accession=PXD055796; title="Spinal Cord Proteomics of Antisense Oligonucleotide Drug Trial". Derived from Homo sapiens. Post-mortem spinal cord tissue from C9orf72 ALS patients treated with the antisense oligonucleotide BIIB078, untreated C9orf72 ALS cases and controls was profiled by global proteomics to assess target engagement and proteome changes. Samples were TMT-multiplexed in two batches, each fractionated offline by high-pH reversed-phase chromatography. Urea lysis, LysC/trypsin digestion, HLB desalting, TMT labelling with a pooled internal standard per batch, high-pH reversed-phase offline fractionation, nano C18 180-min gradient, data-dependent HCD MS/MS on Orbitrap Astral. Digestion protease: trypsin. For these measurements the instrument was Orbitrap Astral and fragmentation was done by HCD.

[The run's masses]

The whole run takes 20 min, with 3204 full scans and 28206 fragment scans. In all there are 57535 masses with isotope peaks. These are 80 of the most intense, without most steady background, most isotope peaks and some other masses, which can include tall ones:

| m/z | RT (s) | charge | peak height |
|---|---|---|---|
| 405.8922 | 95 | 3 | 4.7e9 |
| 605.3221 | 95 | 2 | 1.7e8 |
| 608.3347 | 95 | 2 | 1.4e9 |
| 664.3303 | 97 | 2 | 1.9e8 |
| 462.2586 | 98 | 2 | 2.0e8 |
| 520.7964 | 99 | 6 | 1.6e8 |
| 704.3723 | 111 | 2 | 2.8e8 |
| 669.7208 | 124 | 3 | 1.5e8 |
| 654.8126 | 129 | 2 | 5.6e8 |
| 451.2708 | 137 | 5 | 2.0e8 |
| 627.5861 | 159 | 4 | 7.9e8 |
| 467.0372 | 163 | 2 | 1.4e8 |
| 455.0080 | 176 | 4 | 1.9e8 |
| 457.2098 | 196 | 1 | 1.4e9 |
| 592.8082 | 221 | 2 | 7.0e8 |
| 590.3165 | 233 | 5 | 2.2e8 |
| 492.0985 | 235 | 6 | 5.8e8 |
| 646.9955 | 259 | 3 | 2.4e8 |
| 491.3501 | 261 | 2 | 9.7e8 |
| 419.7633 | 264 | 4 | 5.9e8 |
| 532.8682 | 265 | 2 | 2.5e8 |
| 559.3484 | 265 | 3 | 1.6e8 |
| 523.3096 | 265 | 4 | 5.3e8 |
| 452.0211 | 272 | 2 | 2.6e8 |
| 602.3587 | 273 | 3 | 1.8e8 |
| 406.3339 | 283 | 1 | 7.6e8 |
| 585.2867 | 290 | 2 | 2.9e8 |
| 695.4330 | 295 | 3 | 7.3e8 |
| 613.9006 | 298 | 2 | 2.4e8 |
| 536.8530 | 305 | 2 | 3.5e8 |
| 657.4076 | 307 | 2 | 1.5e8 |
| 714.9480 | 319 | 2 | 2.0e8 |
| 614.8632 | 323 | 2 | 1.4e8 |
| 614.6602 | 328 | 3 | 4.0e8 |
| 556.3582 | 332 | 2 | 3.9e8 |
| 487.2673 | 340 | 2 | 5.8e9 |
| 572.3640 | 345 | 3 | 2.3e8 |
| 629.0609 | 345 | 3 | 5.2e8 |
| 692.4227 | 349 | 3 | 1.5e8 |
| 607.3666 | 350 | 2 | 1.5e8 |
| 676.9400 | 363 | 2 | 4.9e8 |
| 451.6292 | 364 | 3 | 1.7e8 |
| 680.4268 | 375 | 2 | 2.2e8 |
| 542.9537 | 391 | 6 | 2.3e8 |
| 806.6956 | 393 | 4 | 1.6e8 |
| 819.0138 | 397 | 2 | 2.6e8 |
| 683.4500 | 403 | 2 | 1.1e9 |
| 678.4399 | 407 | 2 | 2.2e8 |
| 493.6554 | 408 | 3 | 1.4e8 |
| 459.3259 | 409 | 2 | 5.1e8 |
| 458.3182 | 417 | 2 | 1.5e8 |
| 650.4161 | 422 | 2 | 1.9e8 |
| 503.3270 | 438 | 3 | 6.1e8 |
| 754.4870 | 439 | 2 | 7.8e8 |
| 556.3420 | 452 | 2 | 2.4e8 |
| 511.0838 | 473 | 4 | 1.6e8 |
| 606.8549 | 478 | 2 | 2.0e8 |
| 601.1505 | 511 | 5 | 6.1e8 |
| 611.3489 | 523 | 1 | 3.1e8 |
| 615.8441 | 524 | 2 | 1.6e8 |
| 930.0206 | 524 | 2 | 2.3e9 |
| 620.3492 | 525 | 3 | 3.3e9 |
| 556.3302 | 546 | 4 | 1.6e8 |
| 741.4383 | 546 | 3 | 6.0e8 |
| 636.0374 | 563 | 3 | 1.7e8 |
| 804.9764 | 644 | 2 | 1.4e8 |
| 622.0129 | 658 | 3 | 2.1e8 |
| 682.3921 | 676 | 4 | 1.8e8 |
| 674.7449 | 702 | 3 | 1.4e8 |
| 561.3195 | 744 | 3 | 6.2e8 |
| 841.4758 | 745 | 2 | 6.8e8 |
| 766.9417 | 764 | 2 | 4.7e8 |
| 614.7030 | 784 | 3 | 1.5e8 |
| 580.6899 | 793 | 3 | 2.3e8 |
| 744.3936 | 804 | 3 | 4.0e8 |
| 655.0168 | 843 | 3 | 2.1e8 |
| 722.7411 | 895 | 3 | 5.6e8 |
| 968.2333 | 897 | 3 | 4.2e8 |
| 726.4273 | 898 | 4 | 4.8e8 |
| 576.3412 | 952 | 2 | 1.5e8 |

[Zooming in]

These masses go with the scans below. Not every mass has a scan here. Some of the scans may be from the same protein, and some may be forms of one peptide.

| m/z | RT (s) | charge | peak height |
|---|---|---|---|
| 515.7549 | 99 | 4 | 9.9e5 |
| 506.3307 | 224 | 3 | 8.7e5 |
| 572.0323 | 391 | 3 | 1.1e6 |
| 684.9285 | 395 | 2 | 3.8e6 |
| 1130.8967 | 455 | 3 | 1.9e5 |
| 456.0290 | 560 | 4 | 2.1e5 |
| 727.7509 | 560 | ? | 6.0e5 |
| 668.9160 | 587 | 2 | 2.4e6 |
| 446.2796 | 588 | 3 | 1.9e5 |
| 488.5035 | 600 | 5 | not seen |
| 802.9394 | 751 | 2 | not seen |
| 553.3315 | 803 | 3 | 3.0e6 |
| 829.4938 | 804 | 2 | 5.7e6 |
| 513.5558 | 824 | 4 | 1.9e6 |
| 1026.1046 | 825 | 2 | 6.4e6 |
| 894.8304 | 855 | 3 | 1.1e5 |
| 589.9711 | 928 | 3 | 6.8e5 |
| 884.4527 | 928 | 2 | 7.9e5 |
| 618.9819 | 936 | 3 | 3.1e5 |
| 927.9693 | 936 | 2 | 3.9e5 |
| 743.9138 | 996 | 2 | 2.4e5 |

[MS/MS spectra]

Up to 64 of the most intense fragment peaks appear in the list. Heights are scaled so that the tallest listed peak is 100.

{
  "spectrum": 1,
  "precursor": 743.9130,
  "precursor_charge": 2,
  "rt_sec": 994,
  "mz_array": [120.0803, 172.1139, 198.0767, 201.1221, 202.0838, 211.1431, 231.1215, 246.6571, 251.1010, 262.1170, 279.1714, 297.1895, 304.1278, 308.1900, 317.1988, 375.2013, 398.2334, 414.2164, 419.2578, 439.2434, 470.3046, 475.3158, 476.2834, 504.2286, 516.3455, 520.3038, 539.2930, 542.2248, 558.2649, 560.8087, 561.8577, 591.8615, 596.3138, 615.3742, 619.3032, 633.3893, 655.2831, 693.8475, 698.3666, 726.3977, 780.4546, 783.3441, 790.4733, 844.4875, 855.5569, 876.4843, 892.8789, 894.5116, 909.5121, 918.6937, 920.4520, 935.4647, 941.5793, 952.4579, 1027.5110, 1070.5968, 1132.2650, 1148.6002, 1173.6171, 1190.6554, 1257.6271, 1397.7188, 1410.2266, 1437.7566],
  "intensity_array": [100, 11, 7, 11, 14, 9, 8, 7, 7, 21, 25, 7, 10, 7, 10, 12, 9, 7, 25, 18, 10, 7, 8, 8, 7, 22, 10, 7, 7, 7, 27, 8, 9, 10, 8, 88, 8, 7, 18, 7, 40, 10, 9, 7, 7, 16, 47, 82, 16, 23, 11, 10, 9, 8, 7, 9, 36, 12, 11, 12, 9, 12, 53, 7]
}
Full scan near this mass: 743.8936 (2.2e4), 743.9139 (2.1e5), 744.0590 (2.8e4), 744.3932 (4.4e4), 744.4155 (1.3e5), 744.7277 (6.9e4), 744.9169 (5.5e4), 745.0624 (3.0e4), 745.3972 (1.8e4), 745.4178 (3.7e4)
Best hit: [+304.2071]-NTLFNLSNFL
Confidence: 99%
What each peak is:
279.1714  y2
419.2578  b1
520.3038  b2
633.3893  b3
780.4546  b4
894.5116  b5
375.2013  y3-H2O
615.3742  b3-H2O
876.4843  b5-H2O
1190.6554  b8-H2O
120.0803  imm. F

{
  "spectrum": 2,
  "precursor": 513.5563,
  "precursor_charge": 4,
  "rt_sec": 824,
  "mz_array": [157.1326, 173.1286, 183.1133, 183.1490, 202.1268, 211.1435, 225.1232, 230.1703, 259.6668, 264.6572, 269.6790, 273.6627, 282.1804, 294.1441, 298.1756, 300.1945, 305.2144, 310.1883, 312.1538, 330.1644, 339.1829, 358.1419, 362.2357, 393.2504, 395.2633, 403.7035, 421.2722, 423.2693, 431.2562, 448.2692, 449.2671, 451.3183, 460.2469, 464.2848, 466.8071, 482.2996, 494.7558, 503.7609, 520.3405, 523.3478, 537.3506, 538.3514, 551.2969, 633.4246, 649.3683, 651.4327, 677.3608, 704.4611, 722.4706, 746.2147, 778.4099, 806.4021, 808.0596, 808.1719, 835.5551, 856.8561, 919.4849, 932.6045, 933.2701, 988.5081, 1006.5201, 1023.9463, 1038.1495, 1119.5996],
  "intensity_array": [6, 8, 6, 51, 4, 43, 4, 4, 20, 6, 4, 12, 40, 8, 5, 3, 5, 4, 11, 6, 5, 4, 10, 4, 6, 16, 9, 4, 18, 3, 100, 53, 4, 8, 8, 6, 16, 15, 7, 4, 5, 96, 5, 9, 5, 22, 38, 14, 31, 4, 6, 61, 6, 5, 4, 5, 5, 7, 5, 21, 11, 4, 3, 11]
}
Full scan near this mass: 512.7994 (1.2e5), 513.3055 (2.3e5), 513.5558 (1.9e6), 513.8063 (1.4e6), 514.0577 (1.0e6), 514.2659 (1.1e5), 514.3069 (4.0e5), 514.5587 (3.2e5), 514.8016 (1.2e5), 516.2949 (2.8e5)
Best hit: [+304.2071]-GSPMEISLPIALSK[+304.2071]
Confidence: 99%
What each peak is:
451.3183  y1
538.3514  y2
269.6790  y2++
651.4327  y3
722.4706  y4
835.5551  y5
932.6045  y6
466.8071  y6++
523.3478  y7++
362.2357  b1
449.2671  b2
677.3608  b4
806.4021  b5
919.4849  b6
1006.5201  b7
1119.5996  b8
520.3405  y2-H2O
633.4246  y3-H2O
704.4611  y4-H2O
431.2562  b2-H2O
988.5081  b7-H2O
421.2722  a2
649.3683  a4
778.4099  a5
183.1490  int(LP-CO)
211.1435  int(LP)
282.1804  int(PIA)
298.1756  int(SLP)
312.1538  int(EIS-H2O)
330.1644  int(EIS)
358.1419  int(PME)
395.2633  int(LPIA)
482.2996  int(PIALS)
305.2144  cleaved tag

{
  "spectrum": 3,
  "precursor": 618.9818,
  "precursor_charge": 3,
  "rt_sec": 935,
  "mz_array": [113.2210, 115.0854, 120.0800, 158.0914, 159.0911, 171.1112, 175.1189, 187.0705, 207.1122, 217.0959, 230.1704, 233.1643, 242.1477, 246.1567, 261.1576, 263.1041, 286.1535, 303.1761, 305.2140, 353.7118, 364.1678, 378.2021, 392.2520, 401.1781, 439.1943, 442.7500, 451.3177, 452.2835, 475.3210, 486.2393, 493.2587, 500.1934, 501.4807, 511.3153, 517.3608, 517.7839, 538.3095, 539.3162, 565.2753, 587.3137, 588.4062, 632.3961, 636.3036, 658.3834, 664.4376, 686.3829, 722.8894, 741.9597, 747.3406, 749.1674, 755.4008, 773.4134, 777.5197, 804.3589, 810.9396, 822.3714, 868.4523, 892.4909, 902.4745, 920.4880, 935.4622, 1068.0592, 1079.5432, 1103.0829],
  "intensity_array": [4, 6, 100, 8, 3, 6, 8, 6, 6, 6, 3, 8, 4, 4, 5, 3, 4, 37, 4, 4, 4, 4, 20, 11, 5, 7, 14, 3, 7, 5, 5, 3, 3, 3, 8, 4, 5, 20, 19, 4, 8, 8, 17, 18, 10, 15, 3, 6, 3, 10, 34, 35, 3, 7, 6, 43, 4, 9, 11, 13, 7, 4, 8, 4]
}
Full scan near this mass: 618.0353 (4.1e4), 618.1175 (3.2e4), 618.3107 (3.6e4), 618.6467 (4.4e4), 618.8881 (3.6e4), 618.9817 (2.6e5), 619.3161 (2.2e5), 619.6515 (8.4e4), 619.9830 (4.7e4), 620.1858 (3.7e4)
Best hit: [+304.2071]-SFFSFLGEAFDGAR
Confidence: 99%
What each peak is:
175.1189  y1
246.1567  y2
303.1761  y3
565.2753  y5
636.3036  y6
822.3714  y8
935.4622  y9
392.2520  b1
539.3162  b2
686.3829  b3
773.4134  b4
920.4880  b5
158.0914  y1-NH3
286.1535  y3-NH3
401.1781  y4-NH3
747.3406  y7-H2O
804.3589  y8-H2O
755.4008  b4-H2O
902.4745  b5-H2O
511.3153  a2
658.3834  a3
892.4909  a5
171.1112  int(LG)
187.0705  int(GE)
233.1643  int(FL-CO)
261.1576  int(FL)
263.1041  int(FD)
120.0800  imm. F
305.2140  cleaved tag

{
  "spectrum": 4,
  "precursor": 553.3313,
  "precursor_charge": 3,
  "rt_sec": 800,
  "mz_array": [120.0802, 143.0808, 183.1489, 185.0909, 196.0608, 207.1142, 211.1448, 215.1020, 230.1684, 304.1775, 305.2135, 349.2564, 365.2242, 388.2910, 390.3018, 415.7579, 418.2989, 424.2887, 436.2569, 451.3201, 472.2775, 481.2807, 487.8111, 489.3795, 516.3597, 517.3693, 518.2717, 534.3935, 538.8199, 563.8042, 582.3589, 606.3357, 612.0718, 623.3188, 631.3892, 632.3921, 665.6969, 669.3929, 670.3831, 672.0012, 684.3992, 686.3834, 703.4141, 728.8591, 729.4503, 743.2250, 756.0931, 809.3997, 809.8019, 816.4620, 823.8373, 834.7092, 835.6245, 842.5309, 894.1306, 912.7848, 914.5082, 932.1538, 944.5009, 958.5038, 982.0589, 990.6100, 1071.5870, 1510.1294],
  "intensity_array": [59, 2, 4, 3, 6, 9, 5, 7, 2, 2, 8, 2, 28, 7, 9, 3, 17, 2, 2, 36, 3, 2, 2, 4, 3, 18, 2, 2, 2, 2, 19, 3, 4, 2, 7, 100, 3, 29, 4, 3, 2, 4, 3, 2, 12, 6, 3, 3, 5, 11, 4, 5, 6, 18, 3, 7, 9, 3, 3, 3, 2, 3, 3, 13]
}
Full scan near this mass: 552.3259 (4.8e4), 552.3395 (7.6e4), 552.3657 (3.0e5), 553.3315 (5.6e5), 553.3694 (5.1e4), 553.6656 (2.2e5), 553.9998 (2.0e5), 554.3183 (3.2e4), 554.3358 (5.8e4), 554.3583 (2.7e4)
Best hit: [+304.2071]-LVDPLFSMK[+304.2071]
Confidence: 99%
What each peak is:
451.3201  y1
582.3589  y2
669.3929  y3
816.4620  y4
418.2989  b1
517.3693  b2
632.3921  b3
729.4503  b4
842.5309  b5
390.3018  a1
183.1489  int(PL-CO)
211.1448  int(PL)
215.1020  int(VD)
120.0802  imm. F
305.2135  cleaved tag

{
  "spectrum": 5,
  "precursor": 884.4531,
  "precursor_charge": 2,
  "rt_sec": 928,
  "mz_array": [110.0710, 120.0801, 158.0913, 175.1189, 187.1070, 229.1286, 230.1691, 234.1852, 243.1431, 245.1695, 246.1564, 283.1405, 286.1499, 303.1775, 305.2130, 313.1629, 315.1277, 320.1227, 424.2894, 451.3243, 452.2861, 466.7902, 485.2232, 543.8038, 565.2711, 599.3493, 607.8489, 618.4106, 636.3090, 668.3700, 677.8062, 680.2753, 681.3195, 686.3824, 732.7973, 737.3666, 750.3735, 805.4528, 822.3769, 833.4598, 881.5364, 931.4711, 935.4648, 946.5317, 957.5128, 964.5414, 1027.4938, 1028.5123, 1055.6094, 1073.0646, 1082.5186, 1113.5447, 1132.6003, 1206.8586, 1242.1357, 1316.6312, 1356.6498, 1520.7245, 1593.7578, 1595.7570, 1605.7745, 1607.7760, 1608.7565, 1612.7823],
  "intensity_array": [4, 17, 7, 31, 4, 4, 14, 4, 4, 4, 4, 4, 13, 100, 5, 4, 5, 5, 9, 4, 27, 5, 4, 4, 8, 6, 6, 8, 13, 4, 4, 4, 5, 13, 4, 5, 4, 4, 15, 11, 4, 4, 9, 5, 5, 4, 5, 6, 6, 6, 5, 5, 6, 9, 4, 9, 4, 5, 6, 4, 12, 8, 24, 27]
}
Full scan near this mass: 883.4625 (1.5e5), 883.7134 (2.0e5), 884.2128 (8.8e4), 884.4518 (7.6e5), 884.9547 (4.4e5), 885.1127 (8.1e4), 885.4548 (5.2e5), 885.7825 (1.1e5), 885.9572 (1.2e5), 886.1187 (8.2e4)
Compared with scan 3, this peptide measures about 87.03 Da lighter. Recurring here: scan 3's y1, y2, y3, y5, y6, y8 and y9. Moved by the same mass: scan 3's b2 to 452.2861 (b1 here), b3 to 599.3493 (b2 here), b4 to 686.3824 (b3 here), b5 to 833.4598 (b4 here).
Best hit: [+304.2071]-FFSFLGEAFDGAR
Confidence: 99%
What each peak is:
175.1189  y1
246.1564  y2
303.1775  y3
565.2711  y5
636.3090  y6
822.3769  y8
935.4648  y9
1082.5186  y10
1316.6312  y12
452.2861  b1
599.3493  b2
686.3824  b3
833.4598  b4
946.5317  b5
1132.6003  b7
158.0913  y1-NH3
229.1286  y2-NH3
286.1499  y3-NH3
668.3700  b3-H2O
424.2894  a1
805.4528  a4
320.1227  int(FDG)
120.0801  imm. F
305.2130  cleaved tag

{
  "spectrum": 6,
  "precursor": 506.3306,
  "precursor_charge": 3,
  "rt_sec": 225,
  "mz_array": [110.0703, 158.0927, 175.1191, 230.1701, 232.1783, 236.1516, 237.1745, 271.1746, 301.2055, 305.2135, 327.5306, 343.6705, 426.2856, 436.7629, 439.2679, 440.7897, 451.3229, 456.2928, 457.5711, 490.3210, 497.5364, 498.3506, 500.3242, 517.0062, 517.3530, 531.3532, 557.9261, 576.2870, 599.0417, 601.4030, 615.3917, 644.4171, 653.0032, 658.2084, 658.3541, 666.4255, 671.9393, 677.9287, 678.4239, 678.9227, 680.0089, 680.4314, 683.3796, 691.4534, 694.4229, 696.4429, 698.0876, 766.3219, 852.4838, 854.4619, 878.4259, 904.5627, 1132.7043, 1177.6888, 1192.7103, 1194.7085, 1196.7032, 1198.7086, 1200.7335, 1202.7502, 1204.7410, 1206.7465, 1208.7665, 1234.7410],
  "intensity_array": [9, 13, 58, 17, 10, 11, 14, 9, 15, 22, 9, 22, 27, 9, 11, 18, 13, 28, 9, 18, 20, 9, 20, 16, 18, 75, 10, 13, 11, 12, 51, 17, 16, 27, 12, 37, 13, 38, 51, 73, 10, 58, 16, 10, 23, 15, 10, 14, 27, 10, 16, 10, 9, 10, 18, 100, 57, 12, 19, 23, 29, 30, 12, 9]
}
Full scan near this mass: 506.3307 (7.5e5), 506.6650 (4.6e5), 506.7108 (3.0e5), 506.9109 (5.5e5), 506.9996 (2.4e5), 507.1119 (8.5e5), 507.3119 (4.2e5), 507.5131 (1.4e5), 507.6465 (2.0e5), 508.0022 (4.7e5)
Best hit: [+304.2071]-NK[+304.2071]PIPALR
Confidence: 95%
What each peak is:
175.1191  y1
456.2928  y4
666.4255  y6
426.2856  b2++
531.3532  b4++
615.3917  b6++
671.9393  b7++
158.0927  y1-NH3
271.1746  y2-NH3
439.2679  y4-NH3
500.3242  prec-H2O+++
305.2135  cleaved tag

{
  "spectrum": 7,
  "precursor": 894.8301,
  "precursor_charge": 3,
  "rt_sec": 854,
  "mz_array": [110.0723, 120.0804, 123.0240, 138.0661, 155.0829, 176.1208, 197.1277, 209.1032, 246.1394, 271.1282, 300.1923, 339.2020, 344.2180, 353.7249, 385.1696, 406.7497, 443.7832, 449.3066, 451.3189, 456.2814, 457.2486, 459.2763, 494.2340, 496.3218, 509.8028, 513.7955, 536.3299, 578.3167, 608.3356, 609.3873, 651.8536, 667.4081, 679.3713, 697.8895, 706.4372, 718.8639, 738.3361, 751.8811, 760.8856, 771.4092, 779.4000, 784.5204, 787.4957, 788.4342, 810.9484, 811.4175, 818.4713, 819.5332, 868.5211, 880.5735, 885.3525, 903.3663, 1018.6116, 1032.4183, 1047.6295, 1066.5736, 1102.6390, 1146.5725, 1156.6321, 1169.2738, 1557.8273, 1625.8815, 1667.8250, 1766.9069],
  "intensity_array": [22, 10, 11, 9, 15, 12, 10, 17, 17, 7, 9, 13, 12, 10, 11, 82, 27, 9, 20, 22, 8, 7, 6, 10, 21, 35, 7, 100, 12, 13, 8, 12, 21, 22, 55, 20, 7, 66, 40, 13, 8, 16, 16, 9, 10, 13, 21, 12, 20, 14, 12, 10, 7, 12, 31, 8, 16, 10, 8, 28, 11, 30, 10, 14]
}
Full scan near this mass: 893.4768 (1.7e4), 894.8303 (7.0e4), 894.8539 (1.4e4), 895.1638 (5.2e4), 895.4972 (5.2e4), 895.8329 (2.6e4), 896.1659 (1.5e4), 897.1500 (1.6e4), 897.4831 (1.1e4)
Best hit: [+304.2071]-LTVGHVDEFMSFVPIPGTK[+304.2071]
Confidence: 99%
What each peak is:
451.3189  y1
609.3873  y3
706.4372  y4
353.7249  y4++
819.5332  y5
406.7497  b5++
456.2814  b6++
513.7955  b7++
578.3167  b8++
651.8536  b9++
760.8856  b11++
1667.8250  b12
1766.9069  b13
751.8811  b11-H2O++
197.1277  int(VP)
110.0723  imm. H
120.0804  imm. F

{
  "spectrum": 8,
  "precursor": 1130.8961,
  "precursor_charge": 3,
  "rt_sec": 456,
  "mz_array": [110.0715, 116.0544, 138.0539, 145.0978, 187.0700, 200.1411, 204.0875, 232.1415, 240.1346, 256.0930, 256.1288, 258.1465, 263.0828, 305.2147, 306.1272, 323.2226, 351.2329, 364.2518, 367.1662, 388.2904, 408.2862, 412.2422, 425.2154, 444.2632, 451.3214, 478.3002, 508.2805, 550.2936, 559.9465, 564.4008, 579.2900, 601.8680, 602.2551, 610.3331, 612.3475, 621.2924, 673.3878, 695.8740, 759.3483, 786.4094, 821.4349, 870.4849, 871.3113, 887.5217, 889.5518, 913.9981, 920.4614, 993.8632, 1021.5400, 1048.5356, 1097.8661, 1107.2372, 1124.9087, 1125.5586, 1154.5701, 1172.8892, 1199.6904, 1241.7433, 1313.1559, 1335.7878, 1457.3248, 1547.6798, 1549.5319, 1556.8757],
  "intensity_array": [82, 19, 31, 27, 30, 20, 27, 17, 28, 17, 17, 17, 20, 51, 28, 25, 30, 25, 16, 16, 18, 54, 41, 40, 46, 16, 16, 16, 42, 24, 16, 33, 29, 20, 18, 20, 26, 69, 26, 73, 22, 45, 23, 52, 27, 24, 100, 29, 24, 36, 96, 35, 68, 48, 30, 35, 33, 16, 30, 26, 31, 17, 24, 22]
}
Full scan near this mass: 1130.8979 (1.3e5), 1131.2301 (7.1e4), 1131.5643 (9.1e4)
Best hit: [+304.2071]-DSDQVAQSDGEESPAAEEQLLGEHIK[+304.2071]
Confidence: 90%
What each peak is:
451.3214  y1
564.4008  y2
351.2329  y3++
887.5217  y5
444.2632  y5++
1241.7433  y8
920.4614  b6
870.4849  y5-NH3
1547.6798  b12-H2O
240.1346  int(PAA)
256.1288  int(SPA)
110.0715  imm. H
305.2147  cleaved tag

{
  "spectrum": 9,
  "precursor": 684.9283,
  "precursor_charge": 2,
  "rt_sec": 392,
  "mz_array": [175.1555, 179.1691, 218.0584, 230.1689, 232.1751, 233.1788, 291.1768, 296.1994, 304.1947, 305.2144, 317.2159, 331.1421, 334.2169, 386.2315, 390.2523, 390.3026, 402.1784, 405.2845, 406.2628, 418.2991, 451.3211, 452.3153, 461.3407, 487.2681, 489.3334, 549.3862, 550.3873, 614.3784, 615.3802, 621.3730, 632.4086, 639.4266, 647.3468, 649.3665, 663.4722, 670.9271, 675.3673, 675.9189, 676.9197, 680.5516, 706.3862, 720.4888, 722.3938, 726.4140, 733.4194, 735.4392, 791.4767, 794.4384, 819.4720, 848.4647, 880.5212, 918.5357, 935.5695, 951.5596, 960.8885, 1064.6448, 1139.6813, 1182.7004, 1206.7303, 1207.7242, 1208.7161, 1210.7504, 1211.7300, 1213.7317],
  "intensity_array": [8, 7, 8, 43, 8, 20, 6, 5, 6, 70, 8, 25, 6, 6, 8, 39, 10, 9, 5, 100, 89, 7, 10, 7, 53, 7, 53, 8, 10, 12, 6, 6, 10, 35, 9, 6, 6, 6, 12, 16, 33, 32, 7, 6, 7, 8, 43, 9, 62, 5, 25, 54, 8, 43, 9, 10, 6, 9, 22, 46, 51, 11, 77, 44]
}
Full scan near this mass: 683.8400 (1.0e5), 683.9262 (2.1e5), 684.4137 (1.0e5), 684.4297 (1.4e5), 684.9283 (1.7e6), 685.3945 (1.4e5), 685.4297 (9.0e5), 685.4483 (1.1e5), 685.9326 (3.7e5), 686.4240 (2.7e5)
Best hit: [+304.2071]-LAC[+57.0215]GLVK[+304.2071]
Confidence: 99%
What each peak is:
451.3211  y1
550.3873  y2
663.4722  y3
720.4888  y4
880.5212  y5
951.5596  y6
418.2991  b1
489.3334  b2
649.3665  b3
706.3862  b4
819.4720  b5
918.5357  b6
390.3026  a1
461.3407  a2
621.3730  a3
791.4767  a5
675.9189  prec-H2O++
218.0584  int(C[+57.0215]G)
331.1421  int(C[+57.0215]GL)
402.1784  int(AC[+57.0215]GL)
305.2144  cleaved tag

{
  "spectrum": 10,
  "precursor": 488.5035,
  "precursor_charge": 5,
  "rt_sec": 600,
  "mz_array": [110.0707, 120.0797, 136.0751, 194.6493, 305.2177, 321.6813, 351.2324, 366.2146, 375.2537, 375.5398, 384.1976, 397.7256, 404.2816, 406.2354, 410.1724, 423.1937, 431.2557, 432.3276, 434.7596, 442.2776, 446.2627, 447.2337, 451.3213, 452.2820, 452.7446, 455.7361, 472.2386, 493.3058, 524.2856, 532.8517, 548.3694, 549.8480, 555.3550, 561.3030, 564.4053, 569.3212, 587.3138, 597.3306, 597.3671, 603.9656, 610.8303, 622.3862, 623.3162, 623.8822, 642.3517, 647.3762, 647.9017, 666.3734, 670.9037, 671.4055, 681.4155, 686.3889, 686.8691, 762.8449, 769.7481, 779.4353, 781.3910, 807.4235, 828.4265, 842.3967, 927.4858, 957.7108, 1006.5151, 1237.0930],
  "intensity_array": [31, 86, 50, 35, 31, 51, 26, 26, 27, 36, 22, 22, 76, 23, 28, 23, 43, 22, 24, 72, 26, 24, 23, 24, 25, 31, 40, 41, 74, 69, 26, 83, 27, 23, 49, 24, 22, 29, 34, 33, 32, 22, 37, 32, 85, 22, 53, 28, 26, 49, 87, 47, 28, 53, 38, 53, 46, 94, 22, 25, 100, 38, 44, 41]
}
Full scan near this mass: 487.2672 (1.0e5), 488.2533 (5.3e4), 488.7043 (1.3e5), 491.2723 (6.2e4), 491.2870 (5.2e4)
Best hit: [+304.2071]-VLK[+304.2071]DEFLGQVHLK[+304.2071]
Confidence: 99%
What each peak is:
451.3213  y1
564.4053  y2
351.2324  y3++
493.3058  y6++
549.8480  y7++
404.2816  b1
532.8517  b4++
597.3671  b5++
670.9037  b6++
110.0707  imm. H
120.0797  imm. F

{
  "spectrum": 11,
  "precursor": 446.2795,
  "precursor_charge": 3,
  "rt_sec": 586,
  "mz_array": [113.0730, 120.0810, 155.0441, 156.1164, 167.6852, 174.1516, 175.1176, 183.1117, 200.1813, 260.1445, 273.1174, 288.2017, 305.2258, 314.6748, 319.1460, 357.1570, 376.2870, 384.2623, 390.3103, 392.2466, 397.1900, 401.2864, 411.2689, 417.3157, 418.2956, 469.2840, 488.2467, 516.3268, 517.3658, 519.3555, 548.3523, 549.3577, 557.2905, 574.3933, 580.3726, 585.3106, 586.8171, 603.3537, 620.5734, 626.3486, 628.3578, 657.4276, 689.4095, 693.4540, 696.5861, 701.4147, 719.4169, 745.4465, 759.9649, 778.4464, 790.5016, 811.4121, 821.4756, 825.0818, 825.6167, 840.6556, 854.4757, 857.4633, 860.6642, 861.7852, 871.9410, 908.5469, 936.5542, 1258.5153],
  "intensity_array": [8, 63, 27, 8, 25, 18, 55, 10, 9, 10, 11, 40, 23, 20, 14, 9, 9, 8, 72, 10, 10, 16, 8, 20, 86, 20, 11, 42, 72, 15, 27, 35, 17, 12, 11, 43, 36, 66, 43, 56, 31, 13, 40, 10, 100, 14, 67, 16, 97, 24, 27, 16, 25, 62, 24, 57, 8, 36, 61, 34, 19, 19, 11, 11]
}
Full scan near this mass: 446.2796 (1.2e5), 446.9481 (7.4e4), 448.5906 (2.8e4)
Best hit: [+304.2071]-IVTGNFILR
Confidence: 99%
What each peak is:
175.1176  y1
288.2017  y2
401.2864  y3
548.3523  y4
719.4169  y6
418.2956  b1
517.3658  b2
936.5542  b6
384.2623  y3-NH3
657.4276  b4-H2O
908.5469  a6
273.1174  int(TGN)
120.0810  imm. F

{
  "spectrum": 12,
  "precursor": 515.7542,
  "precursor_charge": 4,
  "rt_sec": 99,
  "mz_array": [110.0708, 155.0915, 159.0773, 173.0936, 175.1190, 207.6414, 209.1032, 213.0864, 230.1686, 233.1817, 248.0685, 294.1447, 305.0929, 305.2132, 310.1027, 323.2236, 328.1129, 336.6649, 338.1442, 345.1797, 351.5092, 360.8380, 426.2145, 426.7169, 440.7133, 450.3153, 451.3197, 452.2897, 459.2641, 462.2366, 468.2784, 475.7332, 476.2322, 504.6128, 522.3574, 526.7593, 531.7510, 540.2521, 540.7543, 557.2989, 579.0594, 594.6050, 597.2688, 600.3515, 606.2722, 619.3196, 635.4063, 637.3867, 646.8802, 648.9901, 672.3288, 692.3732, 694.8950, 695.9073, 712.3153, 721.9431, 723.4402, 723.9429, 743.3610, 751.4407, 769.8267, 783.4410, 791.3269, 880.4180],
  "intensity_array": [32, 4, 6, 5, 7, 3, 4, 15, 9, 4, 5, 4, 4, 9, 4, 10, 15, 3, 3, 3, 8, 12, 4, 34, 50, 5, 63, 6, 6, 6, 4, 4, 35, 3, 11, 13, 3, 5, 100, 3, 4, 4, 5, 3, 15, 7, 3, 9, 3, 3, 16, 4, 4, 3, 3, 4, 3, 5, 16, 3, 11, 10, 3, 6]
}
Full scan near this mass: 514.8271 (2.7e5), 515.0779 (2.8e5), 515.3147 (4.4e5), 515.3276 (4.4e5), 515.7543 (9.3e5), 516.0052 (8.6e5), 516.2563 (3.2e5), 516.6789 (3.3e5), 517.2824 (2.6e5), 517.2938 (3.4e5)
Best hit: [+304.2071]-HDDAHAEMPDDAK[+304.2071]
Confidence: 99%
What each peak is:
451.3197  y1
522.3574  y2
637.3867  y3
540.2521  y12+++
557.2989  b2
672.3288  b3
336.6649  b3++
743.3610  b4
880.4180  b5
440.7133  b5++
294.1447  b5+++
476.2322  b6++
540.7543  b7++
360.8380  b7+++
606.2722  b8++
712.3153  b10++
769.8267  b11++
531.7510  b7-H2O++
597.2688  b8-H2O++
209.1032  int(AH)
213.0864  int(PD)
328.1129  int(PDD)
338.1442  int(HAE)
110.0708  imm. H
305.2132  cleaved tag

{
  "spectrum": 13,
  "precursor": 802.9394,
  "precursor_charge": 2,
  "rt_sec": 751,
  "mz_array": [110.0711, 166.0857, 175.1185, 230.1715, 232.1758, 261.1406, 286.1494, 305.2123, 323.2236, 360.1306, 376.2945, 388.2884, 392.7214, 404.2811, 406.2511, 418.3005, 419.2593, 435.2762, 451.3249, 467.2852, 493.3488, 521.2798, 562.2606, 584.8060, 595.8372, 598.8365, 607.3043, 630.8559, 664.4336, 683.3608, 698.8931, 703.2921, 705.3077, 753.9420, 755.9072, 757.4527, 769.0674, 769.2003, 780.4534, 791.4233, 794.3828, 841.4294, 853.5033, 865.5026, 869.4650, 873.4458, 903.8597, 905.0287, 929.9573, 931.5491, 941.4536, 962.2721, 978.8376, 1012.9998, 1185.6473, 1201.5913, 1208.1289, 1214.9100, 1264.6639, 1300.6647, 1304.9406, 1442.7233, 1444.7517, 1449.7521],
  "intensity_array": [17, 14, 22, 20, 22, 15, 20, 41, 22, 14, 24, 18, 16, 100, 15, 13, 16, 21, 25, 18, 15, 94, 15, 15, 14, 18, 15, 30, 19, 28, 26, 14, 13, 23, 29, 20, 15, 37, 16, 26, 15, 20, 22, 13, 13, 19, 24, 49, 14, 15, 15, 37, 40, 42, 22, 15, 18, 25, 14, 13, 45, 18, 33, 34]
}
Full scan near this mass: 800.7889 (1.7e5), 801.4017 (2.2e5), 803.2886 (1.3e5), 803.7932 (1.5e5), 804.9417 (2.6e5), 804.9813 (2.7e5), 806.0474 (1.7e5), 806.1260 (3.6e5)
Best hit: [+304.2071]-VLFFGTDQFAR
Confidence: 98%
What each peak is:
175.1185  y1
521.2798  y4
794.3828  y7
941.4536  y8
1201.5913  y10
404.2811  b1
664.4336  b3
376.2945  a1
305.2123  cleaved tag

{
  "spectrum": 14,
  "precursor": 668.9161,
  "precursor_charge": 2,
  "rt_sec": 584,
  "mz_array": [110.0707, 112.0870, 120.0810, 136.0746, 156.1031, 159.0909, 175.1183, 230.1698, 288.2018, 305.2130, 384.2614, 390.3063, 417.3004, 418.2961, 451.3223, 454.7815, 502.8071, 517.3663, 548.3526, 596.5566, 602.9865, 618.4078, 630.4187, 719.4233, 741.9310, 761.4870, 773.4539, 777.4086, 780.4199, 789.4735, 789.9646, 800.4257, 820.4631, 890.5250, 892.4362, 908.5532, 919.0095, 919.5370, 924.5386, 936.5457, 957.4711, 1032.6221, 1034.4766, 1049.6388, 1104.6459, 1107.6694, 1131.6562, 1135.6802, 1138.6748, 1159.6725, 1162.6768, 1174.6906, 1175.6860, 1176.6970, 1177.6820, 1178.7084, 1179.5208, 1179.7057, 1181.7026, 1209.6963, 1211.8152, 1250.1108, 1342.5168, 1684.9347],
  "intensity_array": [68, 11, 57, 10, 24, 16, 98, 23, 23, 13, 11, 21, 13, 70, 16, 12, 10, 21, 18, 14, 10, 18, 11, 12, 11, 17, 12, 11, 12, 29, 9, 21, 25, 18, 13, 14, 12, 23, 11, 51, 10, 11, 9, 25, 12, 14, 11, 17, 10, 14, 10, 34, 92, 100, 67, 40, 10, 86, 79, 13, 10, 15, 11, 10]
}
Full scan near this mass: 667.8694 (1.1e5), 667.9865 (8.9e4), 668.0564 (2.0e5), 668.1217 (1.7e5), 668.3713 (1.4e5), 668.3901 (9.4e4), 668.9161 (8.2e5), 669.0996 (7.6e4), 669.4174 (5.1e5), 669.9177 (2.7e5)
The same neutral mass as scan 11, in a different charge state and at about the same time. Recurring here: scan 11's b1, b2, b6, y1, y2, y4 and y6.
Best hit: [+304.2071]-IVTGNFILR
Confidence: 99%
What each peak is:
175.1183  y1
288.2018  y2
548.3526  y4
719.4233  y6
820.4631  y7
919.5370  y8
418.2961  b1
517.3663  b2
618.4078  b3
789.4735  b5
936.5457  b6
1049.6388  b7
384.2614  y3-NH3
390.3063  a1
908.5532  a6
112.0870  imm. R-NH3
120.0810  imm. F
305.2130  cleaved tag

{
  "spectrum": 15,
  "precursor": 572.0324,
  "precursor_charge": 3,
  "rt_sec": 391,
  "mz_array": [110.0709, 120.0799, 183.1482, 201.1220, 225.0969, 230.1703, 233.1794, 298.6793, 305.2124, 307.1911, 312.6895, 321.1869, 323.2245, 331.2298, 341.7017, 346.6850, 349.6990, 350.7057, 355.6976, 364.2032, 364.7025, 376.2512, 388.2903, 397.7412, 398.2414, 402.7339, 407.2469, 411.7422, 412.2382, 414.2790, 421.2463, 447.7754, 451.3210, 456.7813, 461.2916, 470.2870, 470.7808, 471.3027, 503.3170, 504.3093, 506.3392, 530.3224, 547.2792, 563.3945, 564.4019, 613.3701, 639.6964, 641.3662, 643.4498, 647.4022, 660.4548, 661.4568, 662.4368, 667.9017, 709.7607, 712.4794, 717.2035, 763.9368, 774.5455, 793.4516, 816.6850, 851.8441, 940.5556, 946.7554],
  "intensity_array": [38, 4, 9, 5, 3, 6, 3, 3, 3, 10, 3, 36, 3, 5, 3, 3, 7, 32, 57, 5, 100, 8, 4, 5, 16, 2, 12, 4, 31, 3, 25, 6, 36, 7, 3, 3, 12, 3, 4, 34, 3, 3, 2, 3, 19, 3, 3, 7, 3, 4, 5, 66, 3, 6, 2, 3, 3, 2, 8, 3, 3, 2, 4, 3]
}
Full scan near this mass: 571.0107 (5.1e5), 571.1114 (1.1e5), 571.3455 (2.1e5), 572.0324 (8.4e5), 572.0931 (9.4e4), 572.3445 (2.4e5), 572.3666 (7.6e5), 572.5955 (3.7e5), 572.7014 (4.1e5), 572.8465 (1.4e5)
Best hit: [+304.2071]-AQHSIVLPLK[+304.2071]
Confidence: 99%
What each peak is:
451.3210  y1
564.4019  y2
661.4568  y3
331.2298  y3++
774.5455  y4
376.2512  b1
504.3093  b2
641.3662  b3
321.1869  b3++
364.7025  b4++
421.2463  b5++
940.5556  b6
470.7808  b6++
643.4498  y3-H2O
355.6976  b4-H2O++
412.2382  b5-H2O++
613.3701  a3
201.1220  int(SI)
225.0969  int(HS)
110.0709  imm. H
305.2124  cleaved tag

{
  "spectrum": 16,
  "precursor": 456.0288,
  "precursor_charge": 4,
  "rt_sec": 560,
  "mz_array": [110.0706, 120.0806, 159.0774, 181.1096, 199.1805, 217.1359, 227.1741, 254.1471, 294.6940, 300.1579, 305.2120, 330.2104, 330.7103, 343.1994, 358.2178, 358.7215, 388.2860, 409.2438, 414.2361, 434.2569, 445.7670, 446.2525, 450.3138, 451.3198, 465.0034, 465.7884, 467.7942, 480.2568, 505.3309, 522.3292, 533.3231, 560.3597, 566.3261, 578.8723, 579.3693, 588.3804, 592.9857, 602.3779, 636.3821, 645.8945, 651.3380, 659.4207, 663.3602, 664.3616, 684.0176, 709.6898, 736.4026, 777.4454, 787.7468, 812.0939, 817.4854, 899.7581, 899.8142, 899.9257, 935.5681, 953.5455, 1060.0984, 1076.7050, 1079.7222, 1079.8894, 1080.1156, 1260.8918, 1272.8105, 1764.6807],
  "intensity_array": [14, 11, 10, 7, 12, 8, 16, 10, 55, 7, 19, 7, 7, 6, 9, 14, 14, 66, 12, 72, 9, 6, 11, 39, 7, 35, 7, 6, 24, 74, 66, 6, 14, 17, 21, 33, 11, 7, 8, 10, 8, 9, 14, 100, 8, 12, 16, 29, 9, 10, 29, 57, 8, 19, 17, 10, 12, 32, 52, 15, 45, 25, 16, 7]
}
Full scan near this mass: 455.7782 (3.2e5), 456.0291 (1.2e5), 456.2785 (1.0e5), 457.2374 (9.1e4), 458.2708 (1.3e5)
Best hit: [+304.2071]-EVMILITGAHK[+304.2071] selected as M+1
Confidence: 99%
What each peak is:
451.3198  y1
588.3804  y2
294.6940  y2++
659.4207  y3
330.2104  y3++
358.7215  y4++
817.4854  y5
409.2438  y5++
465.7884  y6++
522.3292  y7++
578.8723  y8++
434.2569  b1
533.3231  b2
664.3616  b3
777.4454  b4
505.3309  a2
636.3821  a3
159.0774  int(TG)
199.1805  int(IL-CO)
227.1741  int(IL)
343.1994  int(ITGA)
358.2178  int(MIL)
110.0706  imm. H
305.2120  cleaved tag
330.7103  y3++ iso1
579.3693  y8++ iso1

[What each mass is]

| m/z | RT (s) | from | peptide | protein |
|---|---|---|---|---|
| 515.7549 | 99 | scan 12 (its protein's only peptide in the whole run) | [+304.2071]-HDDAHAEMPDDAK[+304.2071] | NAP1L5 (rests on one peptide) |
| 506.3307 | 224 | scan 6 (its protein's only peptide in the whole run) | [+304.2071]-NK[+304.2071]PIPALR | LARP7 (rests on one peptide) |
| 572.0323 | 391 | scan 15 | [+304.2071]-AQHSIVLPLK[+304.2071] | SEC31A |
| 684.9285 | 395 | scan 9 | [+304.2071]-LAC[+57.0215]GLVK[+304.2071] | CAPN5 |
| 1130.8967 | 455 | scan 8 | [+304.2071]-DSDQVAQSDGEESPAAEEQLLGEHIK[+304.2071] | SEC31A |
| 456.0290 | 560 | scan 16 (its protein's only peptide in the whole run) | [+304.2071]-EVMILITGAHK[+304.2071] selected as M+1 | GNPDA2 (or a close relative) (rests on one peptide) |
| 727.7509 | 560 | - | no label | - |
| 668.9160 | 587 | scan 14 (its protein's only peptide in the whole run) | [+304.2071]-IVTGNFILR | FBXO22 (rests on one peptide) |
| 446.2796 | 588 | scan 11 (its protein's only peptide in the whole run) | [+304.2071]-IVTGNFILR | FBXO22 (rests on one peptide) |
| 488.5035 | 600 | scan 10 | [+304.2071]-VLK[+304.2071]DEFLGQVHLK[+304.2071] | CAPN5 |
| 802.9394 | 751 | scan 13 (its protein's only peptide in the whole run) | [+304.2071]-VLFFGTDQFAR | MTFMT (rests on one peptide) |
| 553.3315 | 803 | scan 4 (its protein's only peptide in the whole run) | [+304.2071]-LVDPLFSMK[+304.2071] | GNPDA2 (rests on one peptide) |
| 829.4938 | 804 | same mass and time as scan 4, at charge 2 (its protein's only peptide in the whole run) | [+304.2071]-LVDPLFSMK[+304.2071] | GNPDA2 (rests on one peptide) |
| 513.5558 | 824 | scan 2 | [+304.2071]-GSPMEISLPIALSK[+304.2071] | LTA4H |
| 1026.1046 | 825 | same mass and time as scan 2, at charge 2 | [+304.2071]-GSPMEISLPIALSK[+304.2071] | LTA4H |
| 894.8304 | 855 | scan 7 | [+304.2071]-LTVGHVDEFMSFVPIPGTK[+304.2071] | PADI2 |
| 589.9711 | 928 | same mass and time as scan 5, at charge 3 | [+304.2071]-FFSFLGEAFDGAR | SAA2 (or a close relative) |
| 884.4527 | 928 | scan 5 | [+304.2071]-FFSFLGEAFDGAR | SAA2 (or a close relative) |
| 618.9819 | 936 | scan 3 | [+304.2071]-SFFSFLGEAFDGAR | SAA2 (or a close relative) |
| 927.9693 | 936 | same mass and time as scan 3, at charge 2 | [+304.2071]-SFFSFLGEAFDGAR | SAA2 (or a close relative) |
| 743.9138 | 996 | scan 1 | [+304.2071]-NTLFNLSNFL | PICALM (or a close relative) |

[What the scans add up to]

- Scans 3 and 5: 2 peptides of Serum amyloid A-2 protein (SAA2, P0DJI9). These scans cover residues 20-33 of its 122 residues. Each could also come from a close relative.
- Scans 4 and 16: 2 peptides of Glucosamine-6-phosphate deaminase 2 (GNPDA2, Q8TDQ7). These scans cover residues 198-208 and 265-273 of its 276 residues. 1 of the peptides could also come from a close relative.
- Scans 8 and 15: 2 peptides of Protein transport protein Sec31A (SEC31A, O94979). These scans cover residues 375-384 and 520-545 of its 1220 residues.
- Scans 9 and 10: 2 peptides of Calpain-5 (CAPN5, O15484). These scans cover residues 244-250 and 586-598 of its 640 residues.